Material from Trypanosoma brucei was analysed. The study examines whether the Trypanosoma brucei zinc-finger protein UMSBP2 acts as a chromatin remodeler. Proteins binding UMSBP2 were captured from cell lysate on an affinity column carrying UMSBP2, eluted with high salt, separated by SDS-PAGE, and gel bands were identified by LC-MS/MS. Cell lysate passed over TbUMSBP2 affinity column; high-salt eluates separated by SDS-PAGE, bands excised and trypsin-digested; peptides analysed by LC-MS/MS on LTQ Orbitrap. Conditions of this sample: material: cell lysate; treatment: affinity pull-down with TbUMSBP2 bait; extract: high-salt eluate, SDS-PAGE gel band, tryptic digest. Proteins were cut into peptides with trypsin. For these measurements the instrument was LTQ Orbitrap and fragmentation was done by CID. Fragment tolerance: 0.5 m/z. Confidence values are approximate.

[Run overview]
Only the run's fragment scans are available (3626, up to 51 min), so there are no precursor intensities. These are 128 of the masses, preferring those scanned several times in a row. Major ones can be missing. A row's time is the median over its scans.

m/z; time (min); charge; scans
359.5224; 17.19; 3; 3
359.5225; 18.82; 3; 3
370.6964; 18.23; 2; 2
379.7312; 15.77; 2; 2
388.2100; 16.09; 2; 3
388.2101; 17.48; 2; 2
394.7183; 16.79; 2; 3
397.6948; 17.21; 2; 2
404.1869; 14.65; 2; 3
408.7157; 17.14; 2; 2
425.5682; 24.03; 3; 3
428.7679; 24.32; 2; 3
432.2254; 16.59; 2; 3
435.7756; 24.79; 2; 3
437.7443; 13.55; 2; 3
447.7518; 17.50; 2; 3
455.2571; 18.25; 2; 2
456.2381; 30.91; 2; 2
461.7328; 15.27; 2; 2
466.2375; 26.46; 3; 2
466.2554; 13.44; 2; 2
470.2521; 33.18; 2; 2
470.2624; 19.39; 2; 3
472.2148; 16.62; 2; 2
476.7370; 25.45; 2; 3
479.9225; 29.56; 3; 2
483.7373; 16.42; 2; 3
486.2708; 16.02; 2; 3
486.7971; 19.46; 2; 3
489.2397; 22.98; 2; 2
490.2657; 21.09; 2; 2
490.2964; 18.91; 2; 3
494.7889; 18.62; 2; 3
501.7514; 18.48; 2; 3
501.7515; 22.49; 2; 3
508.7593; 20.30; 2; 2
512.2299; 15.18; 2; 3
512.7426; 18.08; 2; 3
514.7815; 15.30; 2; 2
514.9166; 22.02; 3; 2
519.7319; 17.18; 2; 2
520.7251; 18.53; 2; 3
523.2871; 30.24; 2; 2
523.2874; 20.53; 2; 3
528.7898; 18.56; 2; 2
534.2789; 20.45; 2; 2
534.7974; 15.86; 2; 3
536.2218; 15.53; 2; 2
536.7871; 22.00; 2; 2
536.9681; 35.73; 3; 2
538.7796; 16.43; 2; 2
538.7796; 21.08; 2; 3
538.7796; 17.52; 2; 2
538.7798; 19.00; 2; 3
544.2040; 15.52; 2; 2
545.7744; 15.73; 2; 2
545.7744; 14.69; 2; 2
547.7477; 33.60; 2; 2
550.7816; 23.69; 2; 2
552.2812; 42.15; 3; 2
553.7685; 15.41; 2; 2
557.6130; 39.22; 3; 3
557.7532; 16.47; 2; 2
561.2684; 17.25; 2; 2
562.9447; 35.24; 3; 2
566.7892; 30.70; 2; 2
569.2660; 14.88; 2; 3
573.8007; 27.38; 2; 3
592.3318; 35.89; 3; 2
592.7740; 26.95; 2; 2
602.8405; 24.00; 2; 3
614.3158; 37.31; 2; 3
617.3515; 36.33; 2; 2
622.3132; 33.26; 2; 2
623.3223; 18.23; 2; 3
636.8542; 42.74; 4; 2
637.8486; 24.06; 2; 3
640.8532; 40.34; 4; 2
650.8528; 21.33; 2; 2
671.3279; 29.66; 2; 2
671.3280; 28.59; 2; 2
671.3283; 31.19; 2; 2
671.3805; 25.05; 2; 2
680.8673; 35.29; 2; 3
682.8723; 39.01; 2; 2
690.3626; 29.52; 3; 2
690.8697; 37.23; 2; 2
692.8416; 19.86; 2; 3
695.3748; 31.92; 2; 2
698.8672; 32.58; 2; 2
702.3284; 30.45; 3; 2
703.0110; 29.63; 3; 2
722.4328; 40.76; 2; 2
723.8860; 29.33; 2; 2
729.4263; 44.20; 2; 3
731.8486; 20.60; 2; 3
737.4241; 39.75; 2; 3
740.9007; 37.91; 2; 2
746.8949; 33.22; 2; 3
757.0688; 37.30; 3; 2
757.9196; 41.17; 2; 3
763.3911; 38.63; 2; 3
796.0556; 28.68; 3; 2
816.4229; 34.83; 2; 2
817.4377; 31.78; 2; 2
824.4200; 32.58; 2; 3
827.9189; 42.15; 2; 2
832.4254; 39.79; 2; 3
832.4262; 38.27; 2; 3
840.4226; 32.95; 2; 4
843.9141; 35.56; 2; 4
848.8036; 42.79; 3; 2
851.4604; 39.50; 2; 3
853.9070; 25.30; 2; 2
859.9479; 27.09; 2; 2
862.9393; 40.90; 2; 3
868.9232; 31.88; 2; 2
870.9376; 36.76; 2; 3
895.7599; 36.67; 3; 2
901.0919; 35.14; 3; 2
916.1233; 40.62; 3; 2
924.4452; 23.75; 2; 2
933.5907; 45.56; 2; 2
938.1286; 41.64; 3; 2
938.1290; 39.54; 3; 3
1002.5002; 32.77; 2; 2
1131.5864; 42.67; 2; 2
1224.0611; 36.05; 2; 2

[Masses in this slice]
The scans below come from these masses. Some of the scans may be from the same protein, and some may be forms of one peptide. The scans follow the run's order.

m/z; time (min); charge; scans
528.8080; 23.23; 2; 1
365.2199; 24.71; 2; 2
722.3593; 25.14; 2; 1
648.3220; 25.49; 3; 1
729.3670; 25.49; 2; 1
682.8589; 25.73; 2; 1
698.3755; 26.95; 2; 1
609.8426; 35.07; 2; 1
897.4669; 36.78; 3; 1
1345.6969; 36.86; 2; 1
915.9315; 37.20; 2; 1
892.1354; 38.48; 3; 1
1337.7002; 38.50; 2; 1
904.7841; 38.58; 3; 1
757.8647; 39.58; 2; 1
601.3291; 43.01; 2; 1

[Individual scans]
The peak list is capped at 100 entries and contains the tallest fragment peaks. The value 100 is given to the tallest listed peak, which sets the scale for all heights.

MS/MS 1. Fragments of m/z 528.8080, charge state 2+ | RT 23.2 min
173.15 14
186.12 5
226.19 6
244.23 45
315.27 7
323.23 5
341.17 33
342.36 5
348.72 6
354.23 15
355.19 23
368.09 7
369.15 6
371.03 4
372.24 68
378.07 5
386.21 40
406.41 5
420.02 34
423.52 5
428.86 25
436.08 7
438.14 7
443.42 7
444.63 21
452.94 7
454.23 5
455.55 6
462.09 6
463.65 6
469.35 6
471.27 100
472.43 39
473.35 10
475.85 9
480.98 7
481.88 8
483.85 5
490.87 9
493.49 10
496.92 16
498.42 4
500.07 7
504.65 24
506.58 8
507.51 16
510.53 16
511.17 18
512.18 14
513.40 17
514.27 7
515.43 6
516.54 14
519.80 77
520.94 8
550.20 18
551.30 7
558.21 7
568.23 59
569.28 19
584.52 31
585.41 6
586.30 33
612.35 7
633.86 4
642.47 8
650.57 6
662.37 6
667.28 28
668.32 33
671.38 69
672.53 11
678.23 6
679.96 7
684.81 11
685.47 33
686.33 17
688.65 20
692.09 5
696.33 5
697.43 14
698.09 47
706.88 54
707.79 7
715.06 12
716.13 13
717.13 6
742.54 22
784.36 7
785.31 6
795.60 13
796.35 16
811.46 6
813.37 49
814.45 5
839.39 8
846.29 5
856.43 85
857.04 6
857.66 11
Rank 1: SLNASIVQPK, probability 0.99
Assignments: 471.27 -> y4, 856.43 -> y8, 519.80 -> parent-18(2+), 671.38 -> y6, 372.24 -> y3, 813.37 -> b8, 244.23 -> y2, 386.21 -> b4, 472.43 -> y4 iso1, 586.30 -> b6, 685.47 -> b7, 584.52 -> y5, 667.28 -> b7-18, 428.86 -> y8(2+), 355.19 -> y3-17, 742.54 -> y7, 686.33 -> b7 iso1, 796.35 -> b8-17, 354.23 -> y3-18, 173.15 -> a2, 672.53 -> y6 iso1, 315.27 -> b3, 585.41 -> y5 iso1, 226.19 -> y2-18, 814.45 -> b8 iso1, 454.23 -> y4-17

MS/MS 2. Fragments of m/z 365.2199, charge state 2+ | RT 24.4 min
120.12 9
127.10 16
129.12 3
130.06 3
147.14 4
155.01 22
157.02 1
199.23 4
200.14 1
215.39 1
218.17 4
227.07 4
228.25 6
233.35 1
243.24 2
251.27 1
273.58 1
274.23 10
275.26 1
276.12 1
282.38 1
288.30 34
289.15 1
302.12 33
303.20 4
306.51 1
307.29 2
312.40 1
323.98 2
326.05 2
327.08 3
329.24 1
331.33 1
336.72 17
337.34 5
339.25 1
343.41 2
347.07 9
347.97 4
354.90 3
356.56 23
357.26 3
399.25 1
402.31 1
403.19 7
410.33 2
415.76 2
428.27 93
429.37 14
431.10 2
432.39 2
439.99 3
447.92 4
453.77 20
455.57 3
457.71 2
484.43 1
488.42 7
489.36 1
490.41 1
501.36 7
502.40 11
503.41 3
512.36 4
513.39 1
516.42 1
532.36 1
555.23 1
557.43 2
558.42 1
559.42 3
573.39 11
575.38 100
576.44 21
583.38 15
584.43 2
Rank 1: GPFPIAK, probability 0.99
Assignments: 575.38 -> y5, 428.27 -> y4, 288.30 -> y5(2+), 302.12 -> b3, 356.56 -> parent-18(2+), 155.01 -> b2, 576.44 -> y5 iso1, 336.72 -> y6(2+), 127.10 -> a2, 583.38 -> b6, 429.37 -> y4 iso1, 274.23 -> a3, 120.12 -> immonium F, 512.36 -> b5, 218.17 -> y2, 147.14 -> y1, 130.06 -> y1-17, 129.12 -> y1-18, 584.43 -> b6 iso1, 513.39 -> b5 iso1

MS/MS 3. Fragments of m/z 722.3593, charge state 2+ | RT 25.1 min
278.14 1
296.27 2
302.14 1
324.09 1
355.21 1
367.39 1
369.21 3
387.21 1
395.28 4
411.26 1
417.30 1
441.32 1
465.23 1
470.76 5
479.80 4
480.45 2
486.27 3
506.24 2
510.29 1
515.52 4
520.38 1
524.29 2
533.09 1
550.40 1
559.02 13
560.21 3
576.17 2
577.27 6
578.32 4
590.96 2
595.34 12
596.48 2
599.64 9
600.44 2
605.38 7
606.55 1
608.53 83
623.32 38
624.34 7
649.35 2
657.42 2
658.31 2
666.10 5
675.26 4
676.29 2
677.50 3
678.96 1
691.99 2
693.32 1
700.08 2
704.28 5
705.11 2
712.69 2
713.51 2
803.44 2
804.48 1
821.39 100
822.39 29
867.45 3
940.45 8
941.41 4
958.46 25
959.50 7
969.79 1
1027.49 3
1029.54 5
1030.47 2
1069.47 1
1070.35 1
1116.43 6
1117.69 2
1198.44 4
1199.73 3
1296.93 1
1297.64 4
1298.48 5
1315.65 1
Rank 1: LDVSAHPFC(+57.02)GNVK, probability 0.99
Assignments: 821.39 -> y7, 608.53 -> y11(2+), 623.32 -> b6, 822.39 -> y7 iso1, 958.46 -> y8, 559.02 -> y10(2+), 595.34 -> a6, 599.64 -> b11(2+) or y11-18(2+), 940.45 -> y8-18, 605.38 -> b6-18, 959.50 -> y8 iso1, 624.34 -> b6 iso1, 1116.43 -> y10, 577.27 -> y5, 1029.54 -> y9, 1297.64 -> b12, 479.80 -> y8(2+), 1198.44 -> b11, 867.45 -> b8, 486.27 -> b5, 1027.49 -> b9, 1030.47 -> y9 iso1, 649.35 -> b12(2+), 606.55 -> b6-18 iso1

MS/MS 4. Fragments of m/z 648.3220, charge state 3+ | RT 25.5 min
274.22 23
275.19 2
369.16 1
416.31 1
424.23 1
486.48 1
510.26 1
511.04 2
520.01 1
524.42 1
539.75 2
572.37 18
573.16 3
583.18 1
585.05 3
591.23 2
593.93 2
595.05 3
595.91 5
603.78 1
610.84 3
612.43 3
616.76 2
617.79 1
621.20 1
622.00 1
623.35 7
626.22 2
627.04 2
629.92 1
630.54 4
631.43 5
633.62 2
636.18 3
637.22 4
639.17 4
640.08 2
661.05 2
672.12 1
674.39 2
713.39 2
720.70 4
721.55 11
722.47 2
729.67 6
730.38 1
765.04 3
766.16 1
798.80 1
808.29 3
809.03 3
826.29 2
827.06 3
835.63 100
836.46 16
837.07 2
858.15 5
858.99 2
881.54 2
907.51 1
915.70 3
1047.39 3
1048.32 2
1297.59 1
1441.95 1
Relative to scan 3, the neutral mass is about 499.24 Da heavier. The peaks in common include that scan's b6. Moved by the same mass, divided by the ion's charge: scan 3's y8(2+) to 729.67 (y12(2+) here), y10(2+) to 808.29 (y14(2+) here), y11(2+) to 858.15 (y15(2+) here).
Rank 1: LDVSAHPFC(+57.02)GNVKEDVR, probability 0.99
Assignments: 835.63 -> b15(2+), 274.22 -> y2, 572.37 -> y15(3+), 623.35 -> b6, 729.67 -> y12(2+), 858.15 -> y15(2+), 765.04 -> y13(2+), 808.29 -> y14(2+), 612.43 -> y10(2+), 915.70 -> y16(2+), 610.84 -> y16(3+), 713.39 -> b13(2+), 661.05 -> y11(2+)

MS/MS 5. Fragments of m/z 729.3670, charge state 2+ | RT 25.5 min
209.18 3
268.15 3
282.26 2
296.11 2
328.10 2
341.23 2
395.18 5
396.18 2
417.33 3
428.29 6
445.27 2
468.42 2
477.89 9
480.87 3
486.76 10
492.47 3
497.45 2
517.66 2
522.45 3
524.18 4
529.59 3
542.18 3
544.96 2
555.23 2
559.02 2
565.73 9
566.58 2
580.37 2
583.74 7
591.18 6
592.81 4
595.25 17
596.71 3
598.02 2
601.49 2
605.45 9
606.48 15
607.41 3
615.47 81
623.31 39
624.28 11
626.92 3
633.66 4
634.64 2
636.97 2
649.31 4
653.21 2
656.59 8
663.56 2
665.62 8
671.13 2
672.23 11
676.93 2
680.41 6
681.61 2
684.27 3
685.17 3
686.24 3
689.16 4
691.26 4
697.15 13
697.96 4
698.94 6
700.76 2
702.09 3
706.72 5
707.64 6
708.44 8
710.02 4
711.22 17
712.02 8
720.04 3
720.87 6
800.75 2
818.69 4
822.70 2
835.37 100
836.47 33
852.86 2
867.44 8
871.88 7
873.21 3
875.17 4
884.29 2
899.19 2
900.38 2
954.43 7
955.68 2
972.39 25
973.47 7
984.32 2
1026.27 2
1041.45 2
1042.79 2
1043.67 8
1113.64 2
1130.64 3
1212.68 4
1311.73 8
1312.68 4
Relative to scan 3, the neutral mass is about 14.02 Da heavier. The peaks in common include scan 3's b6 and b8. Shifted by that mass: scan 3's b9 to 1041.45, b12 to 1311.73, y5 to 591.18, y7 to 835.37, y8 to 972.39.
Rank 1: LDVSAHPFC(+71.04)GNVK, probability 0.90
Assignments: 835.37 -> y7, 615.47 -> y11(2+), 623.31 -> b6, 836.47 -> y7 iso1, 972.39 -> y8, 595.25 -> a6, 606.48 -> y11-18(2+), 624.28 -> b6 iso1, 486.76 -> y8(2+), 605.45 -> b6-18, 565.73 -> y10(2+), 1311.73 -> b12, 867.44 -> b8, 973.47 -> y8 iso1, 591.18 -> y5, 1312.68 -> b12 iso1, 417.33 -> y4, 1130.64 -> y10, 328.10 -> b3, 1041.45 -> b9

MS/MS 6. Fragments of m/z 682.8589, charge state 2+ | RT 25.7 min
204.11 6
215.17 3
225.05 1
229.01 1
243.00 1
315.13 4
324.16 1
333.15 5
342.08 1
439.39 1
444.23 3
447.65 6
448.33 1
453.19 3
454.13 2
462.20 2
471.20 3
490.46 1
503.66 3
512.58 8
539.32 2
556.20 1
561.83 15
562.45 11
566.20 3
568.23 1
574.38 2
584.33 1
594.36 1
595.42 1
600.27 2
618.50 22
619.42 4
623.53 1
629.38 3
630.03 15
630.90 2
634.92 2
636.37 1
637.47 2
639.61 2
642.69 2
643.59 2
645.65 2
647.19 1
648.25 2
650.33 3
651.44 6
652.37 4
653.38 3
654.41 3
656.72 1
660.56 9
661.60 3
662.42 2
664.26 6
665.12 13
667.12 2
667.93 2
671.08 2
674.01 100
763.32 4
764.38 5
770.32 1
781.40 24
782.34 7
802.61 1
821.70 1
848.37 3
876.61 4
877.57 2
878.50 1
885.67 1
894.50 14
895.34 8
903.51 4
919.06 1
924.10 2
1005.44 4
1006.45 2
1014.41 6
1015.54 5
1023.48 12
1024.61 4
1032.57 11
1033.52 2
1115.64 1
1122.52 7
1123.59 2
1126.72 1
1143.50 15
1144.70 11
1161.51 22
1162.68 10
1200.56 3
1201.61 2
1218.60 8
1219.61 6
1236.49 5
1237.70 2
Rank 1: ELVELYREEGK, probability 0.99
Assignments: 674.01 -> parent-18(2+), 781.40 -> y6, 618.50 -> y10(2+) or y5, 1161.51 -> b9, 561.83 -> y9(2+), 1143.50 -> b9-18, 894.50 -> y7, 1023.48 -> y8, 1032.57 -> b8, 1162.68 -> b9 iso1, 512.58 -> y8(2+), 895.34 -> y7 iso1, 1122.52 -> y9, 782.34 -> y6 iso1, 204.11 -> y2, 764.38 -> y6-17, 333.15 -> y3, 1024.61 -> y8 iso1, 1005.44 -> y8-18, 903.51 -> b7, 763.32 -> y6-18, 315.13 -> y3-18, 453.19 -> b4-18, 444.23 -> y4-18, 1200.56 -> b10-18, 471.20 -> b4, 215.17 -> a2, 1033.52 -> b8 iso1, 600.27 -> y5-18, 1123.59 -> y9 iso1, 462.20 -> y4

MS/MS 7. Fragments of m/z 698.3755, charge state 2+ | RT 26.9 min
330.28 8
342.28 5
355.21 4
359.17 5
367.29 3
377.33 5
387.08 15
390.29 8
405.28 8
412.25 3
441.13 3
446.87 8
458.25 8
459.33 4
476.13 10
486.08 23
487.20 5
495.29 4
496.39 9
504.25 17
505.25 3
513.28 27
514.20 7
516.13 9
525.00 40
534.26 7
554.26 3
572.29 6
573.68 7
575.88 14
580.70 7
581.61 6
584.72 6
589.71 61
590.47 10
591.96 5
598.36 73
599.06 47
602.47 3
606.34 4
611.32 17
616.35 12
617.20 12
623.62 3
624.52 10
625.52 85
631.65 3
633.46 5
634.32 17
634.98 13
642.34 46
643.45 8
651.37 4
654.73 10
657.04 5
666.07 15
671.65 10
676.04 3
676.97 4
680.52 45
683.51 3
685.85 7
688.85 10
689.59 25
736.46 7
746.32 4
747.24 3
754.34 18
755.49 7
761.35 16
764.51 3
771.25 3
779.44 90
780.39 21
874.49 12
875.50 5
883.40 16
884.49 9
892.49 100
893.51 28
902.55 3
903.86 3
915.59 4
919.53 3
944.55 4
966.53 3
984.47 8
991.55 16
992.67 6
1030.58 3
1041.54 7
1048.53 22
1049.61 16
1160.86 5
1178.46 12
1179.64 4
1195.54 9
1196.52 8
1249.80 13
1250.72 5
Rank 1: SLFGVIHETGHAK, probability 0.99
Assignments: 892.49 -> y8, 779.44 -> y7, 625.52 -> b12(2+), 598.36 -> y11(2+), 642.34 -> y6, 525.00 -> y10(2+), 893.51 -> y8 iso1, 513.28 -> y5, 689.59 -> parent-18(2+), 1048.53 -> y10, 780.39 -> y7 iso1, 754.34 -> b7, 504.25 -> b5, 883.40 -> b8, 761.35 -> y7-18, 1049.61 -> y10 iso1, 991.55 -> y9, 874.49 -> y8-18, 884.49 -> b8 iso1, 496.39 -> y9(2+), 1195.54 -> y11, 330.28 -> b3-18, 405.28 -> b4, 1196.52 -> y11 iso1, 643.45 -> y6 iso1, 984.47 -> b9, 736.46 -> b7-18, 755.49 -> b7 iso1, 514.20 -> y5 iso1, 1041.54 -> b10, 992.67 -> y9 iso1, 495.29 -> y5-18, 355.21 -> y3, 412.25 -> y4, 966.53 -> b9-18, 505.25 -> b5 iso1, 1030.58 -> y10-18

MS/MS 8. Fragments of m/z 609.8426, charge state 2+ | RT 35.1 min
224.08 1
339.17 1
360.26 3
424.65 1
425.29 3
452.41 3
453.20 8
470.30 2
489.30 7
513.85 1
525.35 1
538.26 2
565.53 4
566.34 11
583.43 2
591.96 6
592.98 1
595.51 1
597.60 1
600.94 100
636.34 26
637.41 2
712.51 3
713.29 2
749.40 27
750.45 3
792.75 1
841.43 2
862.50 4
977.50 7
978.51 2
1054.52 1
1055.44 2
Rank 1: QLDIIFENVK, probability 0.99
Assignments: 600.94 -> parent-18(2+), 749.40 -> y6, 636.34 -> y5, 566.34 -> b5-17, 453.20 -> b4-17, 977.50 -> y8, 489.30 -> y4, 862.50 -> y7, 452.41 -> b4-18, 750.45 -> y6 iso1, 712.51 -> b6-18, 360.26 -> y3, 637.41 -> y5 iso1, 583.43 -> b5, 470.30 -> b4, 978.51 -> y8 iso1, 841.43 -> b7-18, 339.17 -> b3-18

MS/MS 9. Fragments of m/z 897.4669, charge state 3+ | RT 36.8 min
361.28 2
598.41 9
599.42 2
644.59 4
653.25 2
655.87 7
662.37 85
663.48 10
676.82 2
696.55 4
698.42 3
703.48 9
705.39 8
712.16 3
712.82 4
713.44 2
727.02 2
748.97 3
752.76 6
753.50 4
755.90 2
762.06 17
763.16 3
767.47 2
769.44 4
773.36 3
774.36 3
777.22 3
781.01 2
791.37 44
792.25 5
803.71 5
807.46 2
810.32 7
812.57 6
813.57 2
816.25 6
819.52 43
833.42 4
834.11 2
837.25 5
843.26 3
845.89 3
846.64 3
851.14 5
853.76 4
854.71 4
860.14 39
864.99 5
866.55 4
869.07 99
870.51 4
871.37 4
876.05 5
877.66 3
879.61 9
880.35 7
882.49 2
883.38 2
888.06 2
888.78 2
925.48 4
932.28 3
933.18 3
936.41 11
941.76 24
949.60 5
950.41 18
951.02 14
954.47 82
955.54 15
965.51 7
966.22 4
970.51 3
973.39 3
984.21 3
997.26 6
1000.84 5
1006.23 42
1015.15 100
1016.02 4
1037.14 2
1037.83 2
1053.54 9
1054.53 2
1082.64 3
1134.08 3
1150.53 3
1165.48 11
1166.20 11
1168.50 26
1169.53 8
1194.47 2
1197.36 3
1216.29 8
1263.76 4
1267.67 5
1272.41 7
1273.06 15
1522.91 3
Rank 1: LLAGTTGVHPYEALVDVYEPGM(+15.99)TLK, probability 0.98
Assignments: 1015.15 -> b19(2+), 869.07 -> b17(2+), 662.37 -> y6, 954.47 -> y8, 791.37 -> y7, 819.52 -> b16(2+), 1006.23 -> b19-18(2+), 860.14 -> y24(3+) or b17-18(2+), 1168.50 -> y10 or y21(2+), 941.76 -> b18-18(2+), 950.41 -> b18(2+), 762.06 -> b15(2+), 1273.06 -> b24(2+), 955.54 -> y8 iso1, 936.41 -> y8-18, 1165.48 -> b22(2+), 663.48 -> y6 iso1, 1053.54 -> y9, 703.48 -> b14-18(2+), 655.87 -> b13(2+), 1267.67 -> y11, 792.25 -> y7 iso1, 1150.53 -> y10-18, 1522.91 -> b15, 774.36 -> y7-17, 713.44 -> b8, 361.28 -> y3

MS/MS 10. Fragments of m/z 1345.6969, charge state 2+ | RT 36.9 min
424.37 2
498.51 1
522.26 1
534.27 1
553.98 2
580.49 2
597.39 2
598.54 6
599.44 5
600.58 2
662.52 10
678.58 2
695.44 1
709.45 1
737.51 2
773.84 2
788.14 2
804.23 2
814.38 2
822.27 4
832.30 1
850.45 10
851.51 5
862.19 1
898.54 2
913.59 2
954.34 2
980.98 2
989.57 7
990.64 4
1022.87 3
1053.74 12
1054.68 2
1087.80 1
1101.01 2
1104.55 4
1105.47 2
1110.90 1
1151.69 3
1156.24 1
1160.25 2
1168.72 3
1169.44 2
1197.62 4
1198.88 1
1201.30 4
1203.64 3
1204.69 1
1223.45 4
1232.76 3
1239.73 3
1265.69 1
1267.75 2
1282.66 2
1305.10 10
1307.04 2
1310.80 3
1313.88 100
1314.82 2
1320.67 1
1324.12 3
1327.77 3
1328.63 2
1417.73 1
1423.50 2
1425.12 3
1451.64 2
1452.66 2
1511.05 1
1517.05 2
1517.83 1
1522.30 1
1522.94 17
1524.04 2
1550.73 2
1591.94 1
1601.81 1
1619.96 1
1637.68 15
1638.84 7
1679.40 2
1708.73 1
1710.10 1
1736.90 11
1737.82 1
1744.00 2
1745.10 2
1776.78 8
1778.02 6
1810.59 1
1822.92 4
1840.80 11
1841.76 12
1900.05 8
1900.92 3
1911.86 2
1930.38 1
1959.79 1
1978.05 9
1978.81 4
Same neutral mass as scan 9, in a different charge state and at about the same time. The peaks in common include that scan's b15, y6 and y9.
Rank 1: LLAGTTGVHPYEALVDVYEPGM(+15.99)TLK, probability 0.98
Assignments: 1522.94 -> b15, 1637.68 -> b16, 1053.74 -> y9, 1841.76 -> y16 iso1, 1736.90 -> b17, 1840.80 -> y16, 662.52 -> y6, 850.45 -> b9, 1978.05 -> y17, 1900.05 -> b18, 1638.84 -> b16 iso1, 989.57 -> y17(2+), 851.51 -> b9 iso1, 1822.92 -> y16-18, 1310.80 -> b13, 1239.73 -> b12, 1232.76 -> y23(2+), 1900.92 -> b18 iso1, 1151.69 -> y10-17, 1054.68 -> y9 iso1, 1524.04 -> b15 iso1, 1737.82 -> b17 iso1

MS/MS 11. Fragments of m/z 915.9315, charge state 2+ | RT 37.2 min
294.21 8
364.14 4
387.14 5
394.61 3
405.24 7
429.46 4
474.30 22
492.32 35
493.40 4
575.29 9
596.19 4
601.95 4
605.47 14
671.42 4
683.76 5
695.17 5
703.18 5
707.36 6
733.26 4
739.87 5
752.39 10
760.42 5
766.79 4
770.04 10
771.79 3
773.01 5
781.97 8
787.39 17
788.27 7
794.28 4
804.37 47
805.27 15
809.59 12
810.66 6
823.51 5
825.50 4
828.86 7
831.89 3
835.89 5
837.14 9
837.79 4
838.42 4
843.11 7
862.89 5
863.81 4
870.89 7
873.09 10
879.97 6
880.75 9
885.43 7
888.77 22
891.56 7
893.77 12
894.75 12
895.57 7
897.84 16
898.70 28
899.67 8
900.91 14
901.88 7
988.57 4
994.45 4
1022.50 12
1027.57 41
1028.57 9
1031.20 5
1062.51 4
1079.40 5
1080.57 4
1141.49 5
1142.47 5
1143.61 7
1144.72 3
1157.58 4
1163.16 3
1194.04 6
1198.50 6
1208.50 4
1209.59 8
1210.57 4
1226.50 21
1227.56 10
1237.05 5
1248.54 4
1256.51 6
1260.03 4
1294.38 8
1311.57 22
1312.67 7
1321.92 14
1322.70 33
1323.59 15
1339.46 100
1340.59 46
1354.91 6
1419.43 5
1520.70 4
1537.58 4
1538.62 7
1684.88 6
Rank 1: C(+57.02)REENDFAGFLPTFK, probability 0.99
Assignments: 1339.46 -> b11, 804.37 -> b6, 1340.59 -> b11 iso1, 1027.57 -> y9, 492.32 -> y4, 1322.70 -> b11-17, 1311.57 -> a11, 474.30 -> y4-18, 1226.50 -> b10, 787.39 -> b6-17, 1323.59 -> b11-17 iso1, 805.27 -> b6 iso1, 605.47 -> y5, 1022.50 -> b8, 809.59 -> y7, 1227.56 -> b10 iso1, 752.39 -> y6, 1028.57 -> y9 iso1, 880.75 -> y8, 575.29 -> b4, 294.21 -> y2, 1209.59 -> b10-17, 788.27 -> b6-17 iso1, 810.66 -> y7 iso1, 1684.88 -> b14, 1198.50 -> a10, 1079.40 -> b9, 1537.58 -> b13, 493.40 -> y4 iso1, 671.42 -> b5-18, 1210.57 -> b10-17 iso1, 1080.57 -> b9 iso1, 1208.50 -> b10-18, 1520.70 -> b13-17, 994.45 -> a8, 1062.51 -> b9-17

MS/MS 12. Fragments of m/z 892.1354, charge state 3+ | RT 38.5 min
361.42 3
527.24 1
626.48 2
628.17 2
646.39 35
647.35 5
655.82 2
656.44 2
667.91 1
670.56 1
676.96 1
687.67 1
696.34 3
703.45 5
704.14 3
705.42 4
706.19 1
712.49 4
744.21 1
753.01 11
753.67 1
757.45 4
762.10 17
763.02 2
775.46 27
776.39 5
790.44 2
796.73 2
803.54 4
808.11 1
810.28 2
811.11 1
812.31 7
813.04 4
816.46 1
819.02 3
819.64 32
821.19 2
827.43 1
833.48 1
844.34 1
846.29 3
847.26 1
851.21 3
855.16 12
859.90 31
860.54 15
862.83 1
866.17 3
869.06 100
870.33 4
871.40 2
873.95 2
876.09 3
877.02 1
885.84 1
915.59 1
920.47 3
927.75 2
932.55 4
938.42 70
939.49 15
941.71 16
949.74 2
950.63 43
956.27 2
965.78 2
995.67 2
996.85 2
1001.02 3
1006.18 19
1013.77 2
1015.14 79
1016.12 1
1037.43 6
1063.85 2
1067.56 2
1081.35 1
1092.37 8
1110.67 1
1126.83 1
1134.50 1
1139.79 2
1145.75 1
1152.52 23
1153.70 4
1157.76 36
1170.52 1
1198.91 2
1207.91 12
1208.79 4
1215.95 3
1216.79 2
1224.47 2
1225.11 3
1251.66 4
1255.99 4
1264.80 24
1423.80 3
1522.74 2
Relative to scan 9, this peptide measures about 15.99 Da lighter. Recurring here: that scan's b13(2+), b15(2+), b16(2+), b17(2+), b18(2+) and b19(2+). Shifted by that mass, divided by the ion's charge: that scan's b22(2+) to 1157.76, b24(2+) to 1264.80, y6 to 646.39, y7 to 775.46, y8 to 938.42.
Rank 1: LLAGTTGVHPYEALVDVYEPGMTLK, probability 0.99
Assignments: 869.06 -> b17(2+), 1015.14 -> b19(2+), 938.42 -> y8, 950.63 -> b18(2+), 1157.76 -> b22(2+), 646.39 -> y6, 819.64 -> b16(2+), 859.90 -> b17-18(2+), 775.46 -> y7, 1264.80 -> b24(2+), 1152.52 -> y10, 1006.18 -> b19-18(2+), 762.10 -> b15(2+), 941.71 -> b18-18(2+), 939.49 -> y8 iso1, 1207.91 -> b23(2+), 753.01 -> b15-18(2+), 1092.37 -> b21(2+) or b11-18, 1037.43 -> y9, 776.39 -> y7 iso1, 647.35 -> y6 iso1, 712.49 -> b14(2+), 1251.66 -> y11, 1153.70 -> y10 iso1, 757.45 -> y7-18, 920.47 -> y8-18, 1423.80 -> b14, 655.82 -> b13(2+)

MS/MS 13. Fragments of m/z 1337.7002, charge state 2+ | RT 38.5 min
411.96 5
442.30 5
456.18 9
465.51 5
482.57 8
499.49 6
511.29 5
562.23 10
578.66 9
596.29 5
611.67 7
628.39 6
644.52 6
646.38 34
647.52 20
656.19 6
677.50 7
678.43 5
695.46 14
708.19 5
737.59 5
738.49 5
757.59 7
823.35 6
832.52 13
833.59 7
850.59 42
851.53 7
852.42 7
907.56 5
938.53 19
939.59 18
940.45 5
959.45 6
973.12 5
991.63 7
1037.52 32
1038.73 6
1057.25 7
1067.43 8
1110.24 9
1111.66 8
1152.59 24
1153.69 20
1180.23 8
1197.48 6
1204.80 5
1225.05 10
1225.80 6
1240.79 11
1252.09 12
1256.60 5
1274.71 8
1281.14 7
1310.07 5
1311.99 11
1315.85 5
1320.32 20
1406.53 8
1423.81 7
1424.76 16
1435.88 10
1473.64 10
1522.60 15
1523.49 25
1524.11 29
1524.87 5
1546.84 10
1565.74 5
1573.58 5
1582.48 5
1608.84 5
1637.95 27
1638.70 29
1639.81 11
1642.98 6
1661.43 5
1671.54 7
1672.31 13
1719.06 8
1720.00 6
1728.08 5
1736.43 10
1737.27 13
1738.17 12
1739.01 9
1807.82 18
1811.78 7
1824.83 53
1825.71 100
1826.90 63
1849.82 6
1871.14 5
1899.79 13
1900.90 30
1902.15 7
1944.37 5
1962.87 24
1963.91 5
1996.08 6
Same neutral mass as scan 12, at another charge and at about the same time. Shared peaks include scan 12's b14, y6, y8, y9 and y10.
Rank 1: LLAGTTGVHPYEALVDVYEPGMTLK, probability 0.99
Assignments: 1824.83 -> y16, 850.59 -> b9, 646.38 -> y6, 1037.52 -> y9, 1637.95 -> b16, 1152.59 -> y10, 1153.69 -> y10 iso1, 938.53 -> y8, 1807.82 -> y16-17, 695.46 -> b8-18, 832.52 -> b9-18, 1899.79 -> b18, 1546.84 -> y14-18, 1435.88 -> y13, 1225.05 -> y23(2+), 1110.24 -> y20(2+), 456.18 -> b5, 1180.23 -> y22-18(2+), 1719.06 -> b17-18, 1423.81 -> b14, 1281.14 -> y24(2+), 851.53 -> b9 iso1, 833.59 -> b9-18 iso1, 628.39 -> y6-18, 1720.00 -> b17-18 iso1, 596.29 -> b7-18

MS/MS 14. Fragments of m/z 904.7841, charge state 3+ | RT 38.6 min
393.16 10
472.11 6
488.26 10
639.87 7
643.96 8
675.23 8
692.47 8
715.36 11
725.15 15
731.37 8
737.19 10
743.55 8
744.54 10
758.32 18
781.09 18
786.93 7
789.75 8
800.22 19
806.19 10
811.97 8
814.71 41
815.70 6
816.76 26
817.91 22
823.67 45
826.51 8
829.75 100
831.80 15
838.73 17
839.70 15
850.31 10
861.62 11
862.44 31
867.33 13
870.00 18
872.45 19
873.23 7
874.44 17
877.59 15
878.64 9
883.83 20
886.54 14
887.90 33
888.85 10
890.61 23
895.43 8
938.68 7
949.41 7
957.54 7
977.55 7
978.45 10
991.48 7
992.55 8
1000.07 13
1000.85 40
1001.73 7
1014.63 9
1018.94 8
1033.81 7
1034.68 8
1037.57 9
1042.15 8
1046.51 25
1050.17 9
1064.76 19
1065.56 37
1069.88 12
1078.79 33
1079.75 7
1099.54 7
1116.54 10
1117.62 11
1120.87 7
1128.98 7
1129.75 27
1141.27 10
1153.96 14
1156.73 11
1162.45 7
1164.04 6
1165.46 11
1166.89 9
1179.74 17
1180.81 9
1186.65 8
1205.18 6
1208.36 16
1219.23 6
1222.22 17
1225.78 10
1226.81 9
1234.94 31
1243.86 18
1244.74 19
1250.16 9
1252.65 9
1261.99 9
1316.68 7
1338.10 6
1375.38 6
Against scan 13, this peptide measures about 37.94 Da heavier. Recurring here: that scan's y9. Shifted by that mass, divided by the ion's charge: scan 13's y20(2+) to 1128.98, y23(2+) to 1243.86.
Rank 1: LLAGTTGVHPYEALVDVYEPGMTLK plus a calcium ion in place of two protons (+37.947 Da), site not determined, probability 0.90
Assignments: 829.75 -> y23(3+) or b16-18(2+), 1000.85 -> y17(2+), 1078.79 -> y19(2+), 887.90 -> b17(2+), 781.09 -> b15(2+), 1243.86 -> y23(2+), 1179.74 -> y21(2+), 838.73 -> b16(2+), 1208.36 -> y22(2+), 867.33 -> y24(3+), 1050.17 -> y18(2+), 1037.57 -> y9, 731.37 -> b14(2+), 786.93 -> y21(3+), 991.48 -> y17-18(2+), 1128.98 -> y20(2+)

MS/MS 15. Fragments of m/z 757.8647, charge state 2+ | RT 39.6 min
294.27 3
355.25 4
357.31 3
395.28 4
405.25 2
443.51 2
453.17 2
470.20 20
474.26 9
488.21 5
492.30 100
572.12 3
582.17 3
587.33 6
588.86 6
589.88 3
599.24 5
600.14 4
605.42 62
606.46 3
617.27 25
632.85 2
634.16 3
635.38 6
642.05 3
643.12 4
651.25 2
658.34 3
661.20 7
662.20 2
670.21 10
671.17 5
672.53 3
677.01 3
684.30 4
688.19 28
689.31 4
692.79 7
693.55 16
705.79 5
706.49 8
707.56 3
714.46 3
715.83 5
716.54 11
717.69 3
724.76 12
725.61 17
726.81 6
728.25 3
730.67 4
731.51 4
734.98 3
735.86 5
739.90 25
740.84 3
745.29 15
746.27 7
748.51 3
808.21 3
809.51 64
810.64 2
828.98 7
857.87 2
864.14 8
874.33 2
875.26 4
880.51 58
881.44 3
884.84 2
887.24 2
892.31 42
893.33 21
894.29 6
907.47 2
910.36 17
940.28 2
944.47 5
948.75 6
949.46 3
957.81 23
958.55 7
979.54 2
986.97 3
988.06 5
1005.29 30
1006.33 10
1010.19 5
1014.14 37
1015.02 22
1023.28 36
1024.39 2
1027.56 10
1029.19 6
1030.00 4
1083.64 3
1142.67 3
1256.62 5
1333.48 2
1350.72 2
Against scan 11, the neutral mass is about 316.13 Da lighter. The peaks in common include scan 11's y2, y4, y5, y7, y8 and y9. Shifted by that mass: that scan's b6 to 488.21 (b4 here), b10 to 910.36 (b8 here), b11 to 1023.28 (b9 here).
Rank 1: EENDFAGFLPTFK, probability 0.99
Assignments: 492.30 -> y4, 809.51 -> y7, 605.42 -> y5, 880.51 -> y8, 892.31 -> b8-18, 1023.28 -> b9, 688.19 -> b6-18, 617.27 -> b5-18, 470.20 -> b4-18, 910.36 -> b8, 693.55 -> y12(2+), 745.29 -> b7-18, 1027.56 -> y9, 474.26 -> y4-18, 587.33 -> y5-18, 635.38 -> b5, 1256.62 -> y11, 488.21 -> b4, 395.28 -> y3, 881.44 -> y8 iso1, 606.46 -> y5 iso1, 294.27 -> y2, 1142.67 -> y10, 1024.39 -> b9 iso1, 810.64 -> y7 iso1

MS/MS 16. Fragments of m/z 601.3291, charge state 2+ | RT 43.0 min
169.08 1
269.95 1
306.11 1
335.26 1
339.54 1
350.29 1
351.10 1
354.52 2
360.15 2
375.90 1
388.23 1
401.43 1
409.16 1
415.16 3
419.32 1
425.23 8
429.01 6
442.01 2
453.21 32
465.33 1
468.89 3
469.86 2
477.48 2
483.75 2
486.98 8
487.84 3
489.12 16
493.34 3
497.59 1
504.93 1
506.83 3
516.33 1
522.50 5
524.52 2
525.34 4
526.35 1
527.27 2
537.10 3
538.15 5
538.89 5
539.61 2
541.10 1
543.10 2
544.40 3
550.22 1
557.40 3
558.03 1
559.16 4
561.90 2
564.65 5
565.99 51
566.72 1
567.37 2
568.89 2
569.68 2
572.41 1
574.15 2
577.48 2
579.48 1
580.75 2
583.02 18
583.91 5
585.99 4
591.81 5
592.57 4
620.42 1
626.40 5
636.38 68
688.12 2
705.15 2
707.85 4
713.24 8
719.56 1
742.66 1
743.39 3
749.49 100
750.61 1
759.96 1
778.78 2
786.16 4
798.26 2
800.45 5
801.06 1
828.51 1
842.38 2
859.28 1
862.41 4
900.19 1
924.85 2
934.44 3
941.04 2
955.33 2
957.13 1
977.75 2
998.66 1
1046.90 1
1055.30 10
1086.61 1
Relative to scan 8, the neutral mass is about 17.03 Da lighter. Recurring here: that scan's y3, y4, y5, y6 and y7. Moved by the same mass: scan 8's b4 to 453.21, b5 to 565.99.
Rank 1: (-17.03)-QLDIIFENVK, probability 0.99
Assignments: 749.49 -> y6, 636.38 -> y5, 565.99 -> b5, 453.21 -> b4, 489.12 -> y4, 1055.30 -> b9, 713.24 -> b6, 425.23 -> a4, 862.41 -> y7, 842.38 -> b7, 360.15 -> y3, 750.61 -> y6 iso1

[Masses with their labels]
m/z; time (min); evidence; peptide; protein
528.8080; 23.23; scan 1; SLNASIVQPK; carboxypeptidase Taq (Q386R0)
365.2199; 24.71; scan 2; GPFPIAK; carboxypeptidase Taq (Q386R0)
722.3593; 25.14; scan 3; LDVSAHPFC(+57.02)GNVK; carboxypeptidase Taq (Q386R0)
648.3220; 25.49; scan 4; LDVSAHPFC(+57.02)GNVKEDVR; carboxypeptidase Taq (Q386R0)
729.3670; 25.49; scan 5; LDVSAHPFC(+71.04)GNVK; carboxypeptidase Taq (Q386R0)
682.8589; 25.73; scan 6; ELVELYREEGK; carboxypeptidase Taq (Q386R0)
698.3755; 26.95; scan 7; SLFGVIHETGHAK; carboxypeptidase Taq (Q386R0)
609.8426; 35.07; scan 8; QLDIIFENVK; carboxypeptidase Taq (Q386R0)
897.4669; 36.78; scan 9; LLAGTTGVHPYEALVDVYEPGM(+15.99)TLK; carboxypeptidase Taq (Q386R0)
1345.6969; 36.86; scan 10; LLAGTTGVHPYEALVDVYEPGM(+15.99)TLK; carboxypeptidase Taq (Q386R0)
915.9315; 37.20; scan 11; C(+57.02)REENDFAGFLPTFK; carboxypeptidase Taq (Q386R0)
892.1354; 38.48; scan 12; LLAGTTGVHPYEALVDVYEPGMTLK; carboxypeptidase Taq (Q386R0)
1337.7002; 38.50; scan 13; LLAGTTGVHPYEALVDVYEPGMTLK; carboxypeptidase Taq (Q386R0)
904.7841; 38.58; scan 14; LLAGTTGVHPYEALVDVYEPGMTLK, carrying a calcium ion in place of two protons (+37.947 Da) at an undetermined site; carboxypeptidase Taq (Q386R0)
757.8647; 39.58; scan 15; EENDFAGFLPTFK; carboxypeptidase Taq (Q386R0)
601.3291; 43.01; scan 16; (-17.03)-QLDIIFENVK; carboxypeptidase Taq (Q386R0)

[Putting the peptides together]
- Scans 1, 2, 3, 4, 5, 6, 7, 8, 9, 10, 11, 12, 13, 14, 15 and 16: 10 peptides of carboxypeptidase Taq (Tb11.02.0100, Q386R0). These scans cover residues 117-177, 193-209, 230-246 and 259-271 of its 503 residues.